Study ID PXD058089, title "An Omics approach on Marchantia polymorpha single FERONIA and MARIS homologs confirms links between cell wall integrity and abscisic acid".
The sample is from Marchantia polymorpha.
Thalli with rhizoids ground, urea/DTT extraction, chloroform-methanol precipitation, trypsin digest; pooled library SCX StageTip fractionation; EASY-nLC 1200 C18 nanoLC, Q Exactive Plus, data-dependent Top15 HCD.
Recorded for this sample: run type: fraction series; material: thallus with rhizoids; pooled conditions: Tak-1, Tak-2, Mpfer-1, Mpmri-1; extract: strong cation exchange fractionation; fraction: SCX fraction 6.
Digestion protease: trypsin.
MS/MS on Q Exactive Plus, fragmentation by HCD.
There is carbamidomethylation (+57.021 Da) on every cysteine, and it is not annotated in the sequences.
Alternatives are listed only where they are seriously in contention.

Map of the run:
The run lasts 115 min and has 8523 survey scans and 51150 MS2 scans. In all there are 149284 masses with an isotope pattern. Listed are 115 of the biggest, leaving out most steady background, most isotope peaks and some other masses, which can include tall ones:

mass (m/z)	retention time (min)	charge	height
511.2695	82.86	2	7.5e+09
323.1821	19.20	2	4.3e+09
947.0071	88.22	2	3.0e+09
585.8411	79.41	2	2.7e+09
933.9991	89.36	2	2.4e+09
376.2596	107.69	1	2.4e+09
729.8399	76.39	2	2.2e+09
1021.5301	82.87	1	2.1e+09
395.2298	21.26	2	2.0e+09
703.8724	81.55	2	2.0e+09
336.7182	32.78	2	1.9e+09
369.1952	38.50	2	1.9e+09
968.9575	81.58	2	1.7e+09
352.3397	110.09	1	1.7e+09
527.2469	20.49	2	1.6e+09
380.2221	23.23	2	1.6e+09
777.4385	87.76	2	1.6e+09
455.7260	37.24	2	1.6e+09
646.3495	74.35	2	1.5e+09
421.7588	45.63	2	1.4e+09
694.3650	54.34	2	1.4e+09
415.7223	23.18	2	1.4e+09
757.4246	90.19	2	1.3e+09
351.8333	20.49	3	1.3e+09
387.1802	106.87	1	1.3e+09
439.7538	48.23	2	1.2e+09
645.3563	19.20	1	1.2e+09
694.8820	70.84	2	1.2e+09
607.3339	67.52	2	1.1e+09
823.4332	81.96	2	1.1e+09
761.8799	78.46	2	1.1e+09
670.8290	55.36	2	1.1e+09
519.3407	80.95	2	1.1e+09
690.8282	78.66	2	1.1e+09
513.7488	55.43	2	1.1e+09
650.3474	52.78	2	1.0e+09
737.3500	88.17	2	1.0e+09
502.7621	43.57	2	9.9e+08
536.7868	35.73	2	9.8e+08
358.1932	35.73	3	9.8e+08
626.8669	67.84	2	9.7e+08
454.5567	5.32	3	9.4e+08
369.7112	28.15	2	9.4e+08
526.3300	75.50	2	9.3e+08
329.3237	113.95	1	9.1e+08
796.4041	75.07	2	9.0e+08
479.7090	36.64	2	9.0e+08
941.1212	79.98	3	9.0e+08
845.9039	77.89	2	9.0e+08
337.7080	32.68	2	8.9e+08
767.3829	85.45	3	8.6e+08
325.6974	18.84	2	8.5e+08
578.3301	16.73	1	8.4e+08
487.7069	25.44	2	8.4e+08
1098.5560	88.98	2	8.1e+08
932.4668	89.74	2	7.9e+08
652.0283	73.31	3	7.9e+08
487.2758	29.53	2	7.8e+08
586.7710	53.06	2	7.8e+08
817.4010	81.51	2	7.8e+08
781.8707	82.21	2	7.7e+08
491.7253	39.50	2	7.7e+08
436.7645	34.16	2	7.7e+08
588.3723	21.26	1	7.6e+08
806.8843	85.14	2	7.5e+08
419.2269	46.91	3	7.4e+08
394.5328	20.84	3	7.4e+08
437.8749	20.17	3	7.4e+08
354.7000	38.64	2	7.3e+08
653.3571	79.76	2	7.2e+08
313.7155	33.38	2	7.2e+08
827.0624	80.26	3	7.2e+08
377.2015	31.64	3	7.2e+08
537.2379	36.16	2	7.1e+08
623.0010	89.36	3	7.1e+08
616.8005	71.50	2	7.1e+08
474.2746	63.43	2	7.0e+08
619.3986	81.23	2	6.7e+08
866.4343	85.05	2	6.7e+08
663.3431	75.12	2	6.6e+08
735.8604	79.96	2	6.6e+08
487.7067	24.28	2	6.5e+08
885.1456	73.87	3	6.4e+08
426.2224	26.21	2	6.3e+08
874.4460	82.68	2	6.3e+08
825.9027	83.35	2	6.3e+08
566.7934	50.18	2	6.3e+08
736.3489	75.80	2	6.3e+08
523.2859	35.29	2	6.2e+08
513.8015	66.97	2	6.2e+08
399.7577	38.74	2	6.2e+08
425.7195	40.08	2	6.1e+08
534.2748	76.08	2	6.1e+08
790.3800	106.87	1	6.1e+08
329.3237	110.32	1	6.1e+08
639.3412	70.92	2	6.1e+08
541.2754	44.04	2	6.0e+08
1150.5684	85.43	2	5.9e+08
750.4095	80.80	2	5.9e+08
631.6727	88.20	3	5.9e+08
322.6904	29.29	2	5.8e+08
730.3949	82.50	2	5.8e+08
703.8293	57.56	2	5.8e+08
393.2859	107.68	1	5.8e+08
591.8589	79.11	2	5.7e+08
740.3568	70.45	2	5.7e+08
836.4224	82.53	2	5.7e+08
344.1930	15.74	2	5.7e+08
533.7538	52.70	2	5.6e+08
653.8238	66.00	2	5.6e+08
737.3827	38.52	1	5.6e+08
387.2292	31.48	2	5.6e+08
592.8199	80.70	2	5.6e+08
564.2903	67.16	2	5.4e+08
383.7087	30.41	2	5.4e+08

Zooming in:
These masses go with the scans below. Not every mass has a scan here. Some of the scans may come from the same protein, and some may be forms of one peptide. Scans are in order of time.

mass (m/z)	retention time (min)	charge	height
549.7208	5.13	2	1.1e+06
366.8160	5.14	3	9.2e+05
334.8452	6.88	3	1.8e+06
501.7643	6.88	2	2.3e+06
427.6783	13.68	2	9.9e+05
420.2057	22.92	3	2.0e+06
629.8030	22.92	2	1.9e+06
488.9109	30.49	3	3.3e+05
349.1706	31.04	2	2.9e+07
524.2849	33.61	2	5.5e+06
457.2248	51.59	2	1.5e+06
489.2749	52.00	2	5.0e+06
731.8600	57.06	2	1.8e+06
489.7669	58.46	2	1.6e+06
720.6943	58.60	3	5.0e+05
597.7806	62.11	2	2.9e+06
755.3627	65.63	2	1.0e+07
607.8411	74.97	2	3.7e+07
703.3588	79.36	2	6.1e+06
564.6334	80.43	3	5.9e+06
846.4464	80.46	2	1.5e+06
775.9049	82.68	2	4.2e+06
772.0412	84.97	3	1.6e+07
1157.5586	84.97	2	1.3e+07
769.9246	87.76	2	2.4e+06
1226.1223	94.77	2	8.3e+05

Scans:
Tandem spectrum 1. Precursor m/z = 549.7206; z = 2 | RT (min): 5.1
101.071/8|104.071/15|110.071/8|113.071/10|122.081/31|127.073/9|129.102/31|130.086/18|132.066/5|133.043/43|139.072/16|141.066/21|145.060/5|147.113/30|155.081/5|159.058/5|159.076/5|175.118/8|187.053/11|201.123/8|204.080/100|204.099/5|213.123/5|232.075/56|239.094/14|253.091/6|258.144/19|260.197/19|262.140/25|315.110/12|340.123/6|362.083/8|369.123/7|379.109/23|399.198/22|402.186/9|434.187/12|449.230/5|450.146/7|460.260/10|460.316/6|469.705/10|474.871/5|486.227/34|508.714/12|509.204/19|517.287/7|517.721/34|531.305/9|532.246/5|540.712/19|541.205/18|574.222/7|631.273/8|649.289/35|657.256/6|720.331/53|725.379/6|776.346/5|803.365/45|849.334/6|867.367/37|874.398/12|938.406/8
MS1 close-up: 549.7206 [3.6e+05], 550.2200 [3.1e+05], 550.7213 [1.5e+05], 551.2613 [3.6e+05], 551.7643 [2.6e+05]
Match: CAM[Oxidation]AYSHDK
Confidence: very high, 99%
Ions assigned: y1+ at 147.113 | y2+ at 262.140 | y3+ at 399.198 | y4+ at 486.227 | y5+ at 649.289 | y6+ at 720.331 | y7+ at 867.367 | y7++ at 434.187 | y8+ at 938.406 | y8++ at 469.705 | b2+ at 232.075 | b3+ at 379.109 | b4+ at 450.146 | y1-H2O+ at 129.102 | y1-NH3+ at 130.086 | y7-CH4SO+ at 803.365 | y7-CH4SO++ at 402.186 | b3-CH4SO+ at 315.110 | a1+ at 133.043 | a2+ at 204.080 | precursor-CH4SO++ at 517.721 | precursor-H2O++ at 540.712 | precursor-NH3++ at 541.205 | int. HD at 253.091 | int. SHD at 340.123 | H immonium at 110.071

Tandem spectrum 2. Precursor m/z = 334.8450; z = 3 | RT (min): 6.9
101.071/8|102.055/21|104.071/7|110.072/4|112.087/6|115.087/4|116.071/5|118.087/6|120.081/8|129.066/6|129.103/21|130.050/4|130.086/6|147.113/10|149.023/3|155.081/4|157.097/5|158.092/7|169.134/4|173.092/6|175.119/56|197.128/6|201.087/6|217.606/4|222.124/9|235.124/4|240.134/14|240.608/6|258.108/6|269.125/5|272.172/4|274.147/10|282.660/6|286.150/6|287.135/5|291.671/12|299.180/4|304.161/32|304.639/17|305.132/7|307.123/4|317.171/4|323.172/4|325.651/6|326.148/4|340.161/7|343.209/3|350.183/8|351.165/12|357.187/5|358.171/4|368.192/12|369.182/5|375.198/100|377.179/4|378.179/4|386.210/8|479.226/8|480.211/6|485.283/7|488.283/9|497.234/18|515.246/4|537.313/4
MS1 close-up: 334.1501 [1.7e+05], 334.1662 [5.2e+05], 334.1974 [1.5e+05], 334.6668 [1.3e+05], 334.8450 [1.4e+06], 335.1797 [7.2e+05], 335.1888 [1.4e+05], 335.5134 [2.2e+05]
Match: EKQELAER
Confidence: very high, 98%
Ions assigned: y1+ at 175.119 | y2+ at 304.161 | y3+ at 375.198 | y4+ at 488.283 | b4+ at 515.246 | y1-NH3+ at 158.092 | y2-H2O+ at 286.150 | y2-NH3+ at 287.135 | y3-H2O+ at 357.187 | y3-NH3+ at 358.171 | b2-H2O+ at 240.134 | b3-H2O+ at 368.192 | b4-H2O+ at 497.234 | a1+ at 102.055 | int. AE-CO at 173.092 | int. AE at 201.087 | int. QE at 258.108 | Q immonium at 101.071 | R-NH3 immonium at 112.087

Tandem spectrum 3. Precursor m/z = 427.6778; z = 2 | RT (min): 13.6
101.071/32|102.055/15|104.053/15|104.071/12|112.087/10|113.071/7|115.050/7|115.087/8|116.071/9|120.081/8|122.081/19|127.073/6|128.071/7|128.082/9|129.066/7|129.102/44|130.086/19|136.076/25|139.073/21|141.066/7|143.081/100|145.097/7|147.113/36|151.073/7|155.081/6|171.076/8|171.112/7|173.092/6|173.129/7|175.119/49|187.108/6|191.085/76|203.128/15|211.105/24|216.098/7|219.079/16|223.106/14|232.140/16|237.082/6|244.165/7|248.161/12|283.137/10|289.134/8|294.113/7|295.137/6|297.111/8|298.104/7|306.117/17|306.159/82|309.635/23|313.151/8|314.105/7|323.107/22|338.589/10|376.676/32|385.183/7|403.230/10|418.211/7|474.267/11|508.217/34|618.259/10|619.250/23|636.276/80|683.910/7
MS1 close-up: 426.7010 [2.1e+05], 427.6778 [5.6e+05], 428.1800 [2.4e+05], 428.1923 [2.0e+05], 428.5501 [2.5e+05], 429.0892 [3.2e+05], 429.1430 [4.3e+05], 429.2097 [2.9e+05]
Match: SMQSDMR
Confidence: moderate, 65%
Ions assigned: y1+ at 175.119 | y2+ at 306.159 | y4+ at 508.217 | y5+ at 636.276 | b2+ at 219.079 | y2-NH3+ at 289.134 | y5-H2O+ at 618.259 | y5-NH3+ at 619.250 | y5-H2O++ at 309.635 | a2+ at 191.085 | Q immonium at 101.071 | M immonium at 104.053 | R-NH3 immonium at 112.087

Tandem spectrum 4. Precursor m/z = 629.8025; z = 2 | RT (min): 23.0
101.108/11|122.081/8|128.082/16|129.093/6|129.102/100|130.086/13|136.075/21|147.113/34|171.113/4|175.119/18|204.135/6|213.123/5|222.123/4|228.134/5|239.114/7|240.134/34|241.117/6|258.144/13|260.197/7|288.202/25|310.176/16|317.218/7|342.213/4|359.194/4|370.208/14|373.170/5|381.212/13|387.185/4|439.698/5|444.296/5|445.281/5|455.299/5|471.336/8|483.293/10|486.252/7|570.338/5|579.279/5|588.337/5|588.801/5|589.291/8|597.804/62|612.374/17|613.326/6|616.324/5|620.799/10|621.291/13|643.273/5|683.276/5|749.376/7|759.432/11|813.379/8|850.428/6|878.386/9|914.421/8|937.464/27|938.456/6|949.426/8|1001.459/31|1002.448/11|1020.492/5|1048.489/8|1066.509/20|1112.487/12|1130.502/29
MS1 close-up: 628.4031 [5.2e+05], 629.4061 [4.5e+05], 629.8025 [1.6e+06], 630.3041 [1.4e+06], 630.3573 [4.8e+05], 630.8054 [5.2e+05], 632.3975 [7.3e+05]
Match: KESTGIM[Oxidation]DAYK
Confidence: very high, 99%
Ions assigned: y1+ at 147.113 | y2+ at 310.176 | y3+ at 381.212 | y5+ at 643.273 | y7+ at 813.379 | y8+ at 914.421 | y9+ at 1001.459 | y10+ at 1130.502 | b2+ at 258.144 | b6+ at 616.324 | b8+ at 878.386 | b8++ at 439.698 | b9+ at 949.426 | b10+ at 1112.487 | y1-H2O+ at 129.102 | y1-NH3+ at 130.086 | y5-CH4SO+ at 579.279 | y7-CH4SO+ at 749.376 | y8-CH4SO+ at 850.428 | y9-CH4SO+ at 937.464 | b2-H2O+ at 240.134 | b2-NH3+ at 241.117 | b10-CH4SO+ at 1048.489 | a1+ at 101.108 | a6+ at 588.337 | precursor-CH4SO++ at 597.804 | precursor-H2O++ at 620.799 | precursor-NH3++ at 621.291 | int. STGI at 359.194 | Y immonium at 136.075

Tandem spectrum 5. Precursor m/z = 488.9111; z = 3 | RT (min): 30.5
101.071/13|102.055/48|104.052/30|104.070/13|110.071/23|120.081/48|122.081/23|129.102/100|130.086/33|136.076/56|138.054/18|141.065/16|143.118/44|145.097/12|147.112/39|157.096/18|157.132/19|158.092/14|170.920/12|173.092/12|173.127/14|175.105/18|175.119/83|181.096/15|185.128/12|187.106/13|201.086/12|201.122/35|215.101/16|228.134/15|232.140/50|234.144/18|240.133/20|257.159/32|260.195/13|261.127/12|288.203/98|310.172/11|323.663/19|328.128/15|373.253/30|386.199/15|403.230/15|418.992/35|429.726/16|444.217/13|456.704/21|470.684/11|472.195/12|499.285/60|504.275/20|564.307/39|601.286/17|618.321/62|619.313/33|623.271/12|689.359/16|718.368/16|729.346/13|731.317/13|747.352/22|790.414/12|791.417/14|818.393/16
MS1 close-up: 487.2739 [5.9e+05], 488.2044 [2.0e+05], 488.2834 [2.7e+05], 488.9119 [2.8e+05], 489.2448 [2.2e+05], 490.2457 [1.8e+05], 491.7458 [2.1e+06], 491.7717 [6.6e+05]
Match: KQELM[Oxidation]AENTDLR selected as M+1
Confidence: very high, 99%
Ions assigned: y1+ at 175.119 | y2+ at 288.203 | y3+ at 403.230 | y4+ at 504.275 | y5+ at 618.321 | y6+ at 747.352 | y7+ at 818.393 | b2+ at 257.159 | b3+ at 386.199 | b4+ at 499.285 | b5++ at 323.663 | y1-NH3+ at 158.092 | y5-NH3+ at 601.286 | y6-H2O+ at 729.346 | b2-NH3+ at 240.133 | b2-H2O++ at 120.081 | Q immonium at 101.071 | E immonium at 102.055 | M immonium at 104.052

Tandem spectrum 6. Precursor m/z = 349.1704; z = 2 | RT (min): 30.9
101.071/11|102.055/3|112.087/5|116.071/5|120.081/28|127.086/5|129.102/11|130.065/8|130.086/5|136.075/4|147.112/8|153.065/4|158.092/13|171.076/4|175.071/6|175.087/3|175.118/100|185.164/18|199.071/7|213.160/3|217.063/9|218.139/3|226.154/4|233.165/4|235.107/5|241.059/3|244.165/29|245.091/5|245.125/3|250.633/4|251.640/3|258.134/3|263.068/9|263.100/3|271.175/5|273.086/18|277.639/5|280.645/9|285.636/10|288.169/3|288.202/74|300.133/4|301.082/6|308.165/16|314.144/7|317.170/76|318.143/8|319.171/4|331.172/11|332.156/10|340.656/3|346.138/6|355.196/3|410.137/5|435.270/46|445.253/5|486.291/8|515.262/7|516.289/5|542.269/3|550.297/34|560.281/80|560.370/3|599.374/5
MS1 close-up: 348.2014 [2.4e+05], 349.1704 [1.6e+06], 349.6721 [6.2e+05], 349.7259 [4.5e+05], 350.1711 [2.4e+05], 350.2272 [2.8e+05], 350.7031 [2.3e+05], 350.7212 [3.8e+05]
Match: unassigned

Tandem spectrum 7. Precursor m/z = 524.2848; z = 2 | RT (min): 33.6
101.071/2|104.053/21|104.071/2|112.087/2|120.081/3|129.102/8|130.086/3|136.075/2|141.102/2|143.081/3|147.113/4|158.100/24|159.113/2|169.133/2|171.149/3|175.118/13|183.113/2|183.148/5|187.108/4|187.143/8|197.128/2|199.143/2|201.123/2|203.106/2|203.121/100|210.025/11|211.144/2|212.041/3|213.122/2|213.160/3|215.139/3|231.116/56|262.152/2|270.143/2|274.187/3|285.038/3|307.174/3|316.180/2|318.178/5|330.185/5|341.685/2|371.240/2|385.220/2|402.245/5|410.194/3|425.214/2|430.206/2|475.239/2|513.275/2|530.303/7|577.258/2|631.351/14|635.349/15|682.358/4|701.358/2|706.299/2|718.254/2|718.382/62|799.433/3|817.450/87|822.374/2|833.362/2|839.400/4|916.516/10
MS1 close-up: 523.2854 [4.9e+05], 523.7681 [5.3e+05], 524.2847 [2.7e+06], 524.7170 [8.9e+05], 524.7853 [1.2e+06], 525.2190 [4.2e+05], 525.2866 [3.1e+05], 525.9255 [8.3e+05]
Match: MVVSTQQVR
Confidence: very high, 99%
Ions assigned: y1+ at 175.118 | y2+ at 274.187 | y3+ at 402.245 | y4+ at 530.303 | y5+ at 631.351 | y5++ at 316.180 | y6+ at 718.382 | y7+ at 817.450 | y8+ at 916.516 | b2+ at 231.116 | b3+ at 330.185 | y3-NH3+ at 385.220 | y4-NH3+ at 513.275 | y5-H2O++ at 307.174 | y6-NH3+ at 701.358 | y7-H2O+ at 799.433 | a2+ at 203.121 | int. VS-CO at 159.113 | int. VV-CO at 171.149 | int. VS at 187.108 | int. VV at 199.143 | Q immonium at 101.071 | M immonium at 104.053 | R-NH3 immonium at 112.087

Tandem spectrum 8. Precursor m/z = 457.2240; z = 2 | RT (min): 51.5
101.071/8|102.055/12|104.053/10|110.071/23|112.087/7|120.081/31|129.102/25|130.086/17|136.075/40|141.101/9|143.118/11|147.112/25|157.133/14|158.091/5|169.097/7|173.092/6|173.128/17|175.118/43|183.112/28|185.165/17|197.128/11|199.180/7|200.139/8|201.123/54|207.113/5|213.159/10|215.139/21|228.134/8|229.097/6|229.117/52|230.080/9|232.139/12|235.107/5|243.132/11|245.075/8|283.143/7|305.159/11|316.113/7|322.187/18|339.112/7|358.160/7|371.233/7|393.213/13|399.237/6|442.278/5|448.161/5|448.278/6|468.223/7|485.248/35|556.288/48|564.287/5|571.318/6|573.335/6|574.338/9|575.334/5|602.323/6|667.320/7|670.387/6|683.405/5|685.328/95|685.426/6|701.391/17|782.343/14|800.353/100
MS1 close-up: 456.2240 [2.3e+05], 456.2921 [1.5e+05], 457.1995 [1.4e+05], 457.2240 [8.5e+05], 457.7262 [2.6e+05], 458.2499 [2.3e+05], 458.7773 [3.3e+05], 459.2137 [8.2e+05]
Match: LDEAYFR
Confidence: very high, 99%
Ions assigned: y1+ at 175.118 | y2+ at 322.187 | y3+ at 485.248 | y4+ at 556.288 | y5+ at 685.328 | y6+ at 800.353 | b2+ at 229.117 | b3+ at 358.160 | y1-NH3+ at 158.091 | y2-NH3+ at 305.159 | y3-NH3+ at 468.223 | y5-H2O+ at 667.320 | y6-H2O+ at 782.343 | a2+ at 201.123 | int. AY-CO at 207.113 | int. AY at 235.107 | int. DE at 245.075 | int. DEA at 316.113 | E immonium at 102.055 | R-NH3 immonium at 112.087 | F immonium at 120.081 | Y immonium at 136.075

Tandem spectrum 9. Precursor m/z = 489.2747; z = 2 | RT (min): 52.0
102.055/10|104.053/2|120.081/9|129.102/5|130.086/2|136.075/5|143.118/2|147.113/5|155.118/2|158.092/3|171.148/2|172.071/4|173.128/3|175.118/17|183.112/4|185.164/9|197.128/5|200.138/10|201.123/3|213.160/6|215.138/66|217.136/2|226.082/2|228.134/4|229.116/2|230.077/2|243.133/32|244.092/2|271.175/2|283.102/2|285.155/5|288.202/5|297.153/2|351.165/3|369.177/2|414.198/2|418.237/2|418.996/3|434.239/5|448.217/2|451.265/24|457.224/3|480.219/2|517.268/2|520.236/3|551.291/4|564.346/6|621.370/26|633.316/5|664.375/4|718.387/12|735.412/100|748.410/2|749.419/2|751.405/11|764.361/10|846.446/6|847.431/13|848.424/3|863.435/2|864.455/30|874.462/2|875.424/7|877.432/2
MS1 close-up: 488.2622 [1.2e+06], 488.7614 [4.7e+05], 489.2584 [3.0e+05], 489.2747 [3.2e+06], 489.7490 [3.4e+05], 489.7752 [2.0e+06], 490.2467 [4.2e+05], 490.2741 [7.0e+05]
Match: LENGIYLR
Confidence: very high, 99%
Ions assigned: y1+ at 175.118 | y2+ at 288.202 | y3+ at 451.265 | y4+ at 564.346 | y5+ at 621.370 | y6+ at 735.412 | y7+ at 864.455 | b2+ at 243.133 | b4+ at 414.198 | y1-NH3+ at 158.092 | y2-NH3+ at 271.175 | y3-NH3+ at 434.239 | y6-NH3+ at 718.387 | y7-H2O+ at 846.446 | y7-NH3+ at 847.431 | a2+ at 215.138 | int. NG at 172.071 | int. EN-H2O at 226.082 | int. EN at 244.092 | int. NGI at 285.155 | int. NGIY at 448.217 | E immonium at 102.055 | Y immonium at 136.075

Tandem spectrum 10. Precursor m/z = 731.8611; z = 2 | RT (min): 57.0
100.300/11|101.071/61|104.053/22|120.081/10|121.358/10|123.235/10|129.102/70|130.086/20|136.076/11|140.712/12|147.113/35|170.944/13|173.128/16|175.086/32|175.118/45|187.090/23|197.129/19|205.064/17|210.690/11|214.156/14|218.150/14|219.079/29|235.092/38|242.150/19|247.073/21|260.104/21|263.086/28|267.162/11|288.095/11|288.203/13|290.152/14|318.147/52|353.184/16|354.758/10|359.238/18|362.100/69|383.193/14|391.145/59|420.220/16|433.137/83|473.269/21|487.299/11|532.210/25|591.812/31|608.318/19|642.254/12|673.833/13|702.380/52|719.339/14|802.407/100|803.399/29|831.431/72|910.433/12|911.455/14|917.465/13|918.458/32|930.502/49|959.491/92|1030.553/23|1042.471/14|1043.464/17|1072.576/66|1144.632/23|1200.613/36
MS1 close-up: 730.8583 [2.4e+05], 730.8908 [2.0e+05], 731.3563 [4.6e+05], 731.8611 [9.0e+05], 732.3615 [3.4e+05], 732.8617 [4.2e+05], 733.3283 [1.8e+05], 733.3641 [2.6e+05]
Match: MMQLQESQQALR
Confidence: very high, 99%
Ions assigned: y1+ at 175.118 | y2+ at 288.203 | y3+ at 359.238 | y4+ at 487.299 | y6+ at 702.380 | y7+ at 831.431 | y8+ at 959.491 | y9+ at 1072.576 | y10+ at 1200.613 | b2+ at 263.086 | b3+ at 391.145 | y10-H2O++ at 591.812 | a2+ at 235.092 | Q immonium at 101.071 | M immonium at 104.053

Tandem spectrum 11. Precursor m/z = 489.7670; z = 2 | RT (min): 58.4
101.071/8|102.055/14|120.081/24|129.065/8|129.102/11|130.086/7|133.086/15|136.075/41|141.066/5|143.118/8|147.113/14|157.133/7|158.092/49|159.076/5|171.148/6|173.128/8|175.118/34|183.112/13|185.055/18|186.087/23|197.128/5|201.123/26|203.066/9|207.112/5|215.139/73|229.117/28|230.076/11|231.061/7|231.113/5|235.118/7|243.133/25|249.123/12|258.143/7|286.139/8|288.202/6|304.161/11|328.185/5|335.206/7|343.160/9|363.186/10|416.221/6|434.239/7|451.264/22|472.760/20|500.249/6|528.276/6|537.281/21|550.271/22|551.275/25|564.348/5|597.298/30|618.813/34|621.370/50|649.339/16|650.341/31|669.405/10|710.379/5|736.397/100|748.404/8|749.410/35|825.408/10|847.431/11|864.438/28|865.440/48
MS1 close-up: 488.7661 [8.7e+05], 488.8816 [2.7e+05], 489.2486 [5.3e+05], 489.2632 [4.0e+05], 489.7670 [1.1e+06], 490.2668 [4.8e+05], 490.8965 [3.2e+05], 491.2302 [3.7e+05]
Against scan 9, this peptide measures about 0.98 Da heavier. The peaks in common include scan 9's b2+, y1+, y2+, y3+, y4+ and y5+. Shifted by that mass: that scan's y6+ to 736.397, y7+ to 865.440.
Match: LEN[Deamidated]GIYLR
Confidence: very high, 99%
Ions assigned: y1+ at 175.118 | y2+ at 288.202 | y3+ at 451.264 | y4+ at 564.348 | y5+ at 621.370 | y6+ at 736.397 | y7+ at 865.440 | b2+ at 243.133 | y1-NH3+ at 158.092 | y3-NH3+ at 434.239 | y7-H2O+ at 847.431 | a2+ at 215.139 | int. N[Deamidated]GI at 286.139 | E immonium at 102.055 | Y immonium at 136.075

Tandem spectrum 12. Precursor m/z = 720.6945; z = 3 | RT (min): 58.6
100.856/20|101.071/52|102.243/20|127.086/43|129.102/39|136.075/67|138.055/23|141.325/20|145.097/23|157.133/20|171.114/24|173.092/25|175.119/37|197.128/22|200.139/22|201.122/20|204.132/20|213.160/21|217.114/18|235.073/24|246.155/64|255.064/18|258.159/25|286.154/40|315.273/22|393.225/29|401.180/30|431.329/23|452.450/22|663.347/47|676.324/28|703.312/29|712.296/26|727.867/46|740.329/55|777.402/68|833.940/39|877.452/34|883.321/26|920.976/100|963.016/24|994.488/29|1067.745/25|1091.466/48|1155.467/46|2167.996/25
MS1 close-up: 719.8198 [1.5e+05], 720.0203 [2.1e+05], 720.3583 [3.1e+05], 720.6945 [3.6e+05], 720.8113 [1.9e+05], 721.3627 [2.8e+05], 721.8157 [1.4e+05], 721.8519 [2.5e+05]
Match: TAM[Oxidation]SSLVEPNRNEALAVDAR
Confidence: high, 90%
Ions assigned: y1+ at 175.119 | y2+ at 246.155 | y12++ at 663.347 | y13++ at 727.867 | y14++ at 777.402 | y15++ at 833.940 | y16++ at 877.452 | y17++ at 920.976 | y18++ at 994.488 | b2+ at 173.092 | a2+ at 145.097

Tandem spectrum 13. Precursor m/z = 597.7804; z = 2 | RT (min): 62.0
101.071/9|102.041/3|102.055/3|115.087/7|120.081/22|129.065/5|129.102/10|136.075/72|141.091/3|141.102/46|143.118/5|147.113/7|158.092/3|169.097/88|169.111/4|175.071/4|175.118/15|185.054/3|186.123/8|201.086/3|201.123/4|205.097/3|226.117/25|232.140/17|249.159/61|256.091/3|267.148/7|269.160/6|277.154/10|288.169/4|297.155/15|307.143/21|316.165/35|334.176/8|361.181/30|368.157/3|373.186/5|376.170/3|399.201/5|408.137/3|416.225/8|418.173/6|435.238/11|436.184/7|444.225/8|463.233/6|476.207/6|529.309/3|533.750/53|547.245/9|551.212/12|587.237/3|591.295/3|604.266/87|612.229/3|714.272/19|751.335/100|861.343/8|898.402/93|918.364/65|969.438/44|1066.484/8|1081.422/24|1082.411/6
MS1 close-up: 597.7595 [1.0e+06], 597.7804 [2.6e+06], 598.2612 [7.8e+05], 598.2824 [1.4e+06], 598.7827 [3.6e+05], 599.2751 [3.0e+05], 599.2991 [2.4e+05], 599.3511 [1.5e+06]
Match: GAPAFFGADEGR
Confidence: very high, 99%
Ions assigned: y1+ at 175.118 | y2+ at 232.140 | y3+ at 361.181 | y4+ at 476.207 | y5+ at 547.245 | y6+ at 604.266 | y7+ at 751.335 | y7++ at 376.170 | y8+ at 898.402 | y9+ at 969.438 | y10+ at 1066.484 | y10++ at 533.750 | b2+ at 129.065 | b3+ at 226.117 | b4+ at 297.155 | b5+ at 444.225 | b6+ at 591.295 | y1-NH3+ at 158.092 | y6-NH3+ at 587.237 | a2+ at 101.071 | a4+ at 269.160 | a5+ at 416.225 | int. AP-CO at 141.102 | int. AP at 169.097 | int. FG at 205.097 | int. PAF at 316.165 | int. PAFF at 463.233 | E immonium at 102.055 | F immonium at 120.081

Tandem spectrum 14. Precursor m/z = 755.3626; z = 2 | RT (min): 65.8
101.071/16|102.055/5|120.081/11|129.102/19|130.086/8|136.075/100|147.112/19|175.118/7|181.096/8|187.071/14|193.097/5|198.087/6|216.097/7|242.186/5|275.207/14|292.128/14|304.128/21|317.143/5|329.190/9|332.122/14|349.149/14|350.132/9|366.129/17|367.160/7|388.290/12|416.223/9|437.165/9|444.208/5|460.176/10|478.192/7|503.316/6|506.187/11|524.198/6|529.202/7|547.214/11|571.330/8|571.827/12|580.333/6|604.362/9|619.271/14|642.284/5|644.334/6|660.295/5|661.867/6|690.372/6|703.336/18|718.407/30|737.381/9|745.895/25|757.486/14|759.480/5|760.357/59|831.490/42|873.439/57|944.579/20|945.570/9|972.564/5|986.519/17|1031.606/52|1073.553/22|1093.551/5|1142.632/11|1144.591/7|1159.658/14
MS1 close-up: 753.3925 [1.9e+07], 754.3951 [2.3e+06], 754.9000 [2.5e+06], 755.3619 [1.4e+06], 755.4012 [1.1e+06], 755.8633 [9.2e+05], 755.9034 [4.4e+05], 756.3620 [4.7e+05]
Match: SDYASIIGGTESPGR
Confidence: very high, 99%
Ions assigned: y1+ at 175.118 | y3+ at 329.190 | y4+ at 416.223 | y7+ at 703.336 | y8+ at 760.357 | y9+ at 873.439 | y10+ at 986.519 | y11+ at 1073.553 | y12+ at 1144.591 | b3+ at 366.129 | b4+ at 437.165 | b5+ at 524.198 | b5-H2O+ at 506.187 | b6-H2O+ at 619.271 | int. GGT-H2O at 198.087 | int. GGT at 216.097 | int. DYA at 350.132 | E immonium at 102.055 | Y immonium at 136.075

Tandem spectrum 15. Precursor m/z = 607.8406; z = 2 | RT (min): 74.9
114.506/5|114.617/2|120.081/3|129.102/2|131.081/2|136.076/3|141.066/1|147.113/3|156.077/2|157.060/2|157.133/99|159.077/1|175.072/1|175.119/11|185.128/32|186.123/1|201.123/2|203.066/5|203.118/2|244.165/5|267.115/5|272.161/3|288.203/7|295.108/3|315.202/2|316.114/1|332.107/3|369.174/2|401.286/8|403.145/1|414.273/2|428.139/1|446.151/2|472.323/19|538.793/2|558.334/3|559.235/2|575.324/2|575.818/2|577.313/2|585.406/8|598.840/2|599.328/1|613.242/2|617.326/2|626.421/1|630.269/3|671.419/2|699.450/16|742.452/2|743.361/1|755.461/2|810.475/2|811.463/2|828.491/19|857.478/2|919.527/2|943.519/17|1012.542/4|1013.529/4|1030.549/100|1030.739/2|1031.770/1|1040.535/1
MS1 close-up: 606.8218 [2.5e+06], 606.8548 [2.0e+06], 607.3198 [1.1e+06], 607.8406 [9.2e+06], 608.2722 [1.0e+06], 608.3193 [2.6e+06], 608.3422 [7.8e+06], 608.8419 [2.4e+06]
Match: AISDENLALLR
Confidence: very high, 99%
Ions assigned: y1+ at 175.119 | y2+ at 288.203 | y3+ at 401.286 | y4+ at 472.323 | y5+ at 585.406 | y6+ at 699.450 | y7+ at 828.491 | y8+ at 943.519 | y9+ at 1030.549 | b2+ at 185.128 | b3+ at 272.161 | b6+ at 630.269 | b7+ at 743.361 | y7-H2O+ at 810.475 | y7-NH3+ at 811.463 | y9-H2O+ at 1012.542 | y9-NH3+ at 1013.529 | b4-H2O+ at 369.174 | b6-NH3+ at 613.242 | a2+ at 157.133 | a3+ at 244.165 | precursor-H2O++ at 598.840 | precursor-NH3++ at 599.328 | int. SD-CO at 175.072 | int. IS at 201.123 | int. SD at 203.066 | int. SDE at 332.107 | int. SDEN at 446.151
Another precursor seems to contribute: M[Oxidation]FYEIVVAPK, charge 2, m/z 606.82; its peaks: y1+ at 147.113 | b2+ at 295.108 | y3+ at 315.202 | y4+ at 414.273 | y6+ at 626.421 | y7+ at 755.461

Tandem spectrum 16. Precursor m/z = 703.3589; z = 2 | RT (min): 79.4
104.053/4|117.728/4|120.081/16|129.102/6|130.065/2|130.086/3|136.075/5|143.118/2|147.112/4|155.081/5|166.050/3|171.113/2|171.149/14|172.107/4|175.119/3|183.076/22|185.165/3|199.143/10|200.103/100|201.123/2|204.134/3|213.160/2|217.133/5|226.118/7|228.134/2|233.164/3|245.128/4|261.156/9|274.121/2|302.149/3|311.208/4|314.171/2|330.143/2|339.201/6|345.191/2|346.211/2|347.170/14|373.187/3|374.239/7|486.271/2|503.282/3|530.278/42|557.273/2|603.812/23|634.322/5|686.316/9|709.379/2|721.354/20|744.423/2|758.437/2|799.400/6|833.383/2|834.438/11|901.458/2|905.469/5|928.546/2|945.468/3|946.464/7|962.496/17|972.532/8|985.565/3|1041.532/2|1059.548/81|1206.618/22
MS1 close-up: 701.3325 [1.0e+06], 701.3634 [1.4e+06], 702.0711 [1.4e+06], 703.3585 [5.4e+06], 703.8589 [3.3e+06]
Match: AQFPGAISMEIGGK
Confidence: very high, 99%
Ions assigned: y1+ at 147.112 | y2+ at 204.134 | y3+ at 261.156 | y4+ at 374.239 | y5+ at 503.282 | y6+ at 634.322 | y7+ at 721.354 | y8+ at 834.438 | y9+ at 905.469 | y10+ at 962.496 | y11+ at 1059.548 | y11++ at 530.278 | y12+ at 1206.618 | y12++ at 603.812 | b2+ at 200.103 | b3+ at 347.170 | y1-H2O+ at 129.102 | y1-NH3+ at 130.086 | y10-NH3+ at 945.468 | y11-H2O+ at 1041.532 | b2-NH3+ at 183.076 | b3-NH3+ at 330.143 | a2+ at 172.107 | int. IG-CO at 143.118 | int. PG at 155.081 | int. IG at 171.113 | int. IS at 201.123 | int. FP-CO at 217.133 | int. PGA at 226.118 | int. IGG at 228.134 | int. FP at 245.128 | int. FPG at 302.149 | int. PGAI at 339.201 | int. QFP at 373.187 | int. PGAISM at 557.273 | M immonium at 104.053 | F immonium at 120.081

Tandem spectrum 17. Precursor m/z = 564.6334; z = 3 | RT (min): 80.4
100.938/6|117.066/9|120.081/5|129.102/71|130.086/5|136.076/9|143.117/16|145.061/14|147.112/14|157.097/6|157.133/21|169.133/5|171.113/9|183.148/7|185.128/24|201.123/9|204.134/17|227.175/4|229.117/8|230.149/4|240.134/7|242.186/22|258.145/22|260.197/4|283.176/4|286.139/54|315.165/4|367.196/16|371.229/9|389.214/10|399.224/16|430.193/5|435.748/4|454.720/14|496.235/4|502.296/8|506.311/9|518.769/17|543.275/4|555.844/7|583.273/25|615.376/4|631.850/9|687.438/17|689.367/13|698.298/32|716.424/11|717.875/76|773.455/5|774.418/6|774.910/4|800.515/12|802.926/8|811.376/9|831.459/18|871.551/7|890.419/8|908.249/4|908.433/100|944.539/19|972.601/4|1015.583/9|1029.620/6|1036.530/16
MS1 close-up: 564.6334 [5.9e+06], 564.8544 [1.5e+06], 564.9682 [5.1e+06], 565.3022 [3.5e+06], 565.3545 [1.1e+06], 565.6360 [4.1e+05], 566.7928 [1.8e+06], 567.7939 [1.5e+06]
Match: SGIGDILKPLN[Deamidated]SEYGK
Confidence: very high, 99%
Ions assigned: y1+ at 147.112 | y2+ at 204.134 | y3+ at 367.196 | y4+ at 496.235 | y5+ at 583.273 | y6+ at 698.298 | y7+ at 811.376 | y8+ at 908.433 | y8++ at 454.720 | y9+ at 1036.530 | y9++ at 518.769 | y11++ at 631.850 | y12++ at 689.367 | y13++ at 717.875 | y14++ at 774.418 | y15++ at 802.926 | b2+ at 145.061 | b3+ at 258.145 | b4+ at 315.165 | b5+ at 430.193 | b6+ at 543.275 | y1-H2O+ at 129.102 | y1-NH3+ at 130.086 | y8-H2O+ at 890.419 | b3-H2O+ at 240.134 | a2+ at 117.066 | a3+ at 230.149 | int. GI-CO at 143.117 | int. GI at 171.113 | int. DI-CO at 201.123 | int. IL at 227.175 | int. DI at 229.117 | int. LK at 242.186 | int. IGD at 286.139 | int. IGDI at 399.224 | Y immonium at 136.076

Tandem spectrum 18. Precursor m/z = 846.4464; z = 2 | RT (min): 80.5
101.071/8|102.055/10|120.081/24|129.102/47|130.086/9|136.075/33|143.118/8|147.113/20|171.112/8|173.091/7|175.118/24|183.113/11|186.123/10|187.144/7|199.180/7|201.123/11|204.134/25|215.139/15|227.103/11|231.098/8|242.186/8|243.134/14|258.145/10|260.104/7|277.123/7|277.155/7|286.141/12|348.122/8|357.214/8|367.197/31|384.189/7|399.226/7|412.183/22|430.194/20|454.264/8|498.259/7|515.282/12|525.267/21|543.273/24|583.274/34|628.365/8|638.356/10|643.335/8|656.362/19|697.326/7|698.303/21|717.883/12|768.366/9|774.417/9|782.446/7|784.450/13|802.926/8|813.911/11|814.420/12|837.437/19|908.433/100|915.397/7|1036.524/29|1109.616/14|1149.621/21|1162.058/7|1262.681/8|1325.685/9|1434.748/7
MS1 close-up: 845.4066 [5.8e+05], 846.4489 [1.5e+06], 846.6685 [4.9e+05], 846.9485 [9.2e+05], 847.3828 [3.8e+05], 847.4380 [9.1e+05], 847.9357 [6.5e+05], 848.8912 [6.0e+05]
Same neutral mass as scan 17, in a different charge state and at about the same time. Recurring here: scan 17's y3+, y5+, y6+, y8+, y9+, y13++, y14++ and y15++.
Match: SGIGDILKPLN[Deamidated]SEYGK
Confidence: very high, 99%
Ions assigned: y1+ at 147.113 | y2+ at 204.134 | y3+ at 367.197 | y5+ at 583.274 | y6+ at 698.303 | y8+ at 908.433 | y9+ at 1036.524 | y10+ at 1149.621 | y11+ at 1262.681 | y13+ at 1434.748 | y13++ at 717.883 | y14++ at 774.417 | y15++ at 802.926 | b3+ at 258.145 | b5+ at 430.194 | b6+ at 543.273 | b7+ at 656.362 | b8+ at 784.450 | b11+ at 1109.616 | b13+ at 1325.685 | y1-H2O+ at 129.102 | y1-NH3+ at 130.086 | y2-H2O+ at 186.123 | b5-H2O+ at 412.183 | b6-H2O+ at 525.267 | b7-H2O+ at 638.356 | a6+ at 515.282 | a7+ at 628.365 | precursor-H2O++ at 837.437 | int. GI-CO at 143.118 | int. GI at 171.112 | int. LK at 242.186 | int. IGD at 286.141 | int. IGDI at 399.226 | int. KPLN[Deamidated] at 454.264 | E immonium at 102.055 | Y immonium at 136.075

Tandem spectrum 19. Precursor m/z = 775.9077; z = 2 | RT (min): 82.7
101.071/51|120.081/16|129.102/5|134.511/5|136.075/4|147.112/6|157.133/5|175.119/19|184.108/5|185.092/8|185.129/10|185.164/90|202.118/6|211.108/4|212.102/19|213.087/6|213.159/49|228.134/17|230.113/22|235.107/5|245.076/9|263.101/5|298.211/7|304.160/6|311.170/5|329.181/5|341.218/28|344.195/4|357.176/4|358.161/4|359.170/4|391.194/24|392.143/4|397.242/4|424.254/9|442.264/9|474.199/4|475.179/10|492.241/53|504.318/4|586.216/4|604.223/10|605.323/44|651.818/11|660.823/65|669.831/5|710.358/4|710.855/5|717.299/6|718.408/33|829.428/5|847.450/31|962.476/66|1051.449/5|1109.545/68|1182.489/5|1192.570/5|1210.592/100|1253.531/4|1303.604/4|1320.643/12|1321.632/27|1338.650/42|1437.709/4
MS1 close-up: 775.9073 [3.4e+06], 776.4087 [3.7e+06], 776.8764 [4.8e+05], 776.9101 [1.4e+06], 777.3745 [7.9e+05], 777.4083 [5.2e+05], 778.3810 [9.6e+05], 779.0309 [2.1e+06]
Match: IVQTFDELLTSER
Confidence: very high, 99%
Ions assigned: y1+ at 175.119 | y2+ at 304.160 | y3+ at 391.194 | y4+ at 492.241 | y5+ at 605.323 | y6+ at 718.408 | y7+ at 847.450 | y8+ at 962.476 | y9+ at 1109.545 | y10+ at 1210.592 | y11+ at 1338.650 | y11++ at 669.831 | y12+ at 1437.709 | b2+ at 213.159 | b3+ at 341.218 | b4+ at 442.264 | y11-H2O+ at 1320.643 | y11-NH3+ at 1321.632 | y11-H2O++ at 660.823 | y12-H2O++ at 710.358 | y12-NH3++ at 710.855 | b4-H2O+ at 424.254 | a2+ at 185.164 | int. QT-CO at 202.118 | int. QT-H2O at 212.102 | int. VQ at 228.134 | int. QT at 230.113 | int. FD-CO at 235.107 | int. DE at 245.076 | int. FD at 263.101 | int. VQT-H2O at 311.170 | int. VQT at 329.181 | int. DEL at 358.161 | int. FDE at 392.143 | Q immonium at 101.071 | F immonium at 120.081

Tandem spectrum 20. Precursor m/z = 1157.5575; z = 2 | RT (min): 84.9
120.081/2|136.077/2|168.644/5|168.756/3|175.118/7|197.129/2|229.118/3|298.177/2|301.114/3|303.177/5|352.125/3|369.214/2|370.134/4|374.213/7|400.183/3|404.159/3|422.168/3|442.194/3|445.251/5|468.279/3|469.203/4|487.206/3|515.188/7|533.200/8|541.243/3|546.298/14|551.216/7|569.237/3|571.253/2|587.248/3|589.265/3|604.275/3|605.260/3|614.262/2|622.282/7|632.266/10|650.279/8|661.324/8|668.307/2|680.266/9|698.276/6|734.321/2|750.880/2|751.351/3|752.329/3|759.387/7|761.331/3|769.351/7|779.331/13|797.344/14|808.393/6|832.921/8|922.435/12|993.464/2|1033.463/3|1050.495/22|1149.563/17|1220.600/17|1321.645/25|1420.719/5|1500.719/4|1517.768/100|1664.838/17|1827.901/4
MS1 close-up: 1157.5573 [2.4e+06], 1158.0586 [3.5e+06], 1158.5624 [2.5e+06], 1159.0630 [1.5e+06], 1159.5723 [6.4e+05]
Match: VEGGGSYFPVTAVQNFDTAAQR
Confidence: very high, 99%
Ions assigned: y1+ at 175.118 | y2+ at 303.177 | y3+ at 374.213 | y4+ at 445.251 | y5+ at 546.298 | y6+ at 661.324 | y7+ at 808.393 | y8+ at 922.435 | y9+ at 1050.495 | y10+ at 1149.563 | y11+ at 1220.600 | y12+ at 1321.645 | y13+ at 1420.719 | y14+ at 1517.768 | y14++ at 759.387 | y15+ at 1664.838 | y15++ at 832.921 | y16+ at 1827.901 | b2+ at 229.118 | b5+ at 400.183 | b7+ at 650.279 | b8+ at 797.344 | b10+ at 993.464 | y9-NH3+ at 1033.463 | y14-NH3++ at 750.880 | b6-H2O+ at 469.203 | b7-H2O+ at 632.266 | b8-H2O+ at 779.331 | a7+ at 622.282 | a8+ at 769.351 | int. PV at 197.129 | int. PVT at 298.177 | int. EGGG at 301.114 | int. PVTA at 369.214 | int. PVTAV at 468.279 | F immonium at 120.081 | Y immonium at 136.077

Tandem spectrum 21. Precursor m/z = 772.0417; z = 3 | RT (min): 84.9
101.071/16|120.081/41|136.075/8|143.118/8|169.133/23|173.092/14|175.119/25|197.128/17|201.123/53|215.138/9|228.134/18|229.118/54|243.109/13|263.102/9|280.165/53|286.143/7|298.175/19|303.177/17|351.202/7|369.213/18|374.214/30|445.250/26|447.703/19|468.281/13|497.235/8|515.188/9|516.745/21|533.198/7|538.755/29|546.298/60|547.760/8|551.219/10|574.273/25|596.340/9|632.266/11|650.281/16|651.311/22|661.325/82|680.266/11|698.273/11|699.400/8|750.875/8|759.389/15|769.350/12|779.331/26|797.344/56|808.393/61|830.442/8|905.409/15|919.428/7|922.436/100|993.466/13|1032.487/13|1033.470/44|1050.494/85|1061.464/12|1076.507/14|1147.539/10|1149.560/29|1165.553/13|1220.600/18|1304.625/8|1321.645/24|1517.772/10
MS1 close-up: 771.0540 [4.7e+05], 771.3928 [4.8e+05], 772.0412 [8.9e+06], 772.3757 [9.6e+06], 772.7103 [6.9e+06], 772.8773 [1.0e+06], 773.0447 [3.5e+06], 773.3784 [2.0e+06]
The same neutral mass as scan 20, in a different charge state and at about the same time. Shared peaks include that scan's y7+, y8+, y9+, y10+, y11+, y12+, y14+ and y14++.
Match: VEGGGSYFPVTAVQNFDTAAQR
Confidence: very high, 99%
Ions assigned: y1+ at 175.119 | y2+ at 303.177 | y3+ at 374.214 | y4+ at 445.250 | y5+ at 546.298 | y6+ at 661.325 | y7+ at 808.393 | y8+ at 922.436 | y9+ at 1050.494 | y10+ at 1149.560 | y11+ at 1220.600 | y12+ at 1321.645 | y14+ at 1517.772 | y14++ at 759.389 | b2+ at 229.118 | b7+ at 650.281 | b8+ at 797.344 | b10+ at 993.466 | b12+ at 1165.553 | y8-NH3+ at 905.409 | y9-H2O+ at 1032.487 | y9-NH3+ at 1033.470 | y9-H2O++ at 516.745 | y12-NH3+ at 1304.625 | y14-NH3++ at 750.875 | b7-H2O+ at 632.266 | b8-H2O+ at 779.331 | b11-H2O+ at 1076.507 | b12-H2O+ at 1147.539 | a2+ at 201.123 | a8+ at 769.350 | int. PV-CO at 169.133 | int. TA at 173.092 | int. PV at 197.128 | int. VQ at 228.134 | int. QN at 243.109 | int. FD at 263.102 | int. PVT-H2O at 280.165 | int. PVT at 298.175 | int. PVTA at 369.213 | int. PVTAV at 468.281 | int. PVTAVQ at 596.340 | Q immonium at 101.071 | F immonium at 120.081 | Y immonium at 136.075

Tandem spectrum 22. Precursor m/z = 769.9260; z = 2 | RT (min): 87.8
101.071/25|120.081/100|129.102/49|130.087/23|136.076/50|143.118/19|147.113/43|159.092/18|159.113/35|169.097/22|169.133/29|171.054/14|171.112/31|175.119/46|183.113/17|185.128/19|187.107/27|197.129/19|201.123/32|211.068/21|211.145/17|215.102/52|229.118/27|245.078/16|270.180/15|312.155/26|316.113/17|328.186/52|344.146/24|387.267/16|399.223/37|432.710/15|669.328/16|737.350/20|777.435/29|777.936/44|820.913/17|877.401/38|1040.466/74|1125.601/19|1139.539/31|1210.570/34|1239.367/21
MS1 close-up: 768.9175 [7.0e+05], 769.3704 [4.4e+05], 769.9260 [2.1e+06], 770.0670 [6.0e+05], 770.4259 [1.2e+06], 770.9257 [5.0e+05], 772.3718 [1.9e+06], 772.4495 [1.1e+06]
Match: unassigned

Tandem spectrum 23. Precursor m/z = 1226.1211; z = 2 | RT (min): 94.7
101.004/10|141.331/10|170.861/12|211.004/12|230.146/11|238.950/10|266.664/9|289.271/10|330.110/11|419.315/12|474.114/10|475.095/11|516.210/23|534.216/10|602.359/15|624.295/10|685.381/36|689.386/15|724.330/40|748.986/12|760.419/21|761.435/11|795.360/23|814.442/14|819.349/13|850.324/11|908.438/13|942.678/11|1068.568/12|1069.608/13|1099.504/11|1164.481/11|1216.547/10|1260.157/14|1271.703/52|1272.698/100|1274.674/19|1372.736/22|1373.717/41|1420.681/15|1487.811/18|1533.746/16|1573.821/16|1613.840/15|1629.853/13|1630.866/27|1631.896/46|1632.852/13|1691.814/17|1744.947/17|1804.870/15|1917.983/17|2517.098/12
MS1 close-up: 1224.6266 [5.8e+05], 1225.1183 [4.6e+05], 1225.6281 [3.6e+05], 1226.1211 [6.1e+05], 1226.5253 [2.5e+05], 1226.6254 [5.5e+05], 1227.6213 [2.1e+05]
Match: no confident match

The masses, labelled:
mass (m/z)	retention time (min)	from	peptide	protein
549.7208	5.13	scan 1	CAM[Oxidation]AYSHDK	DUF3700 domain-containing protein (A0A176WNU6)
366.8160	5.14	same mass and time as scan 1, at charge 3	CAM[Oxidation]AYSHDK	DUF3700 domain-containing protein (A0A176WNU6)
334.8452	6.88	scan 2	EKQELAER	Chaperonin-like RbcX protein (A0A176WMW2)
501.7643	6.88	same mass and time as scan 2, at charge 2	EKQELAER	Chaperonin-like RbcX protein (A0A176WMW2)
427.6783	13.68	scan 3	SMQSDMR (uncertain)	Uncharacterized protein (A0A2R6XCG7), if the peptide is right
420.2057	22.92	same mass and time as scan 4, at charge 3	KESTGIM[Oxidation]DAYK	DUF3700 domain-containing protein (A0A176WNU6)
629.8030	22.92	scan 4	KESTGIM[Oxidation]DAYK	DUF3700 domain-containing protein (A0A176WNU6)
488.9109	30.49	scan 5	KQELM[Oxidation]AENTDLR selected as M+1	Uncharacterized protein (A0A2R6XCG7)
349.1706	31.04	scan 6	unassigned	-
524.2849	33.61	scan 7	MVVSTQQVR	Uncharacterized protein (A0A2R6XCG7)
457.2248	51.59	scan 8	LDEAYFR	Uncharacterized protein (A0A176VKS8)
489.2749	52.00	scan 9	LENGIYLR	Plastid lipid-associated protein/fibrillin conserved domain-containing protein (A0A176VIU2)
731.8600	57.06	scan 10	MMQLQESQQALR	Uncharacterized protein (A0A2R6XCG7)
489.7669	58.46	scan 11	LEN[Deamidated]GIYLR	Plastid lipid-associated protein/fibrillin conserved domain-containing protein (A0A176VIU2)
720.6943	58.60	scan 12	TAM[Oxidation]SSLVEPNRNEALAVDAR	DNA topoisomerase (A0AAF6ANI0)
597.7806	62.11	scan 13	GAPAFFGADEGR	Uncharacterized protein (A0A2R6XCG7)
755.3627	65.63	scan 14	SDYASIIGGTESPGR	Plastid lipid-associated protein/fibrillin conserved domain-containing protein (A0A176VIU2)
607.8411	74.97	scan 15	AISDENLALLR	Chaperonin-like RbcX protein (A0A176WMW2)
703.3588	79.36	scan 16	AQFPGAISMEIGGK	DUF3700 domain-containing protein (A0A176WNU6)
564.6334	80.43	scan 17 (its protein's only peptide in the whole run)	SGIGDILKPLN[Deamidated]SEYGK	psbH (rests on one peptide)
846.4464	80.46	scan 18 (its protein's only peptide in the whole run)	SGIGDILKPLN[Deamidated]SEYGK	psbH (rests on one peptide)
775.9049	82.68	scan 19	IVQTFDELLTSER	Uncharacterized protein (A0A176VKS8)
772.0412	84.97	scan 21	VEGGGSYFPVTAVQNFDTAAQR	Plastid lipid-associated protein/fibrillin conserved domain-containing protein (A0A176VIU2)
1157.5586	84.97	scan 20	VEGGGSYFPVTAVQNFDTAAQR	Plastid lipid-associated protein/fibrillin conserved domain-containing protein (A0A176VIU2)
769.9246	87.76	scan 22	unassigned	-
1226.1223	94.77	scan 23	unassigned	-

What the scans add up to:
- Scans 1, 4 and 16: 3 peptides of DUF3700 domain-containing protein (AXG93_1593s1030, A0A176WNU6). These scans cover residues 27-60 of its 253 residues.
- Scans 2 and 15: 2 peptides of Chaperonin-like RbcX protein (AXG93_4689s1180, A0A176WMW2). These scans cover residues 299-306 and 330-340 of its 364 residues.
- Scans 5, 7, 10 and 13: 4 peptides of Uncharacterized protein (MARPO_0023s0050, A0A2R6XCG7). These scans cover residues 149-157, 230-241, 313-324 and 374-385 of its 813 residues. Scan 3 may belong here too.
- Scans 8 and 19: 2 peptides of Uncharacterized protein (AXG93_1478s1110, A0A176VKS8). These scans cover residues 63-69 and 225-237 of its 399 residues.
- Scans 9, 11, 14, 20 and 21: 3 peptides of Plastid lipid-associated protein/fibrillin conserved domain-containing protein (AXG93_3256s1030, A0A176VIU2). These scans cover residues 123-137 and 154-183 of its 269 residues.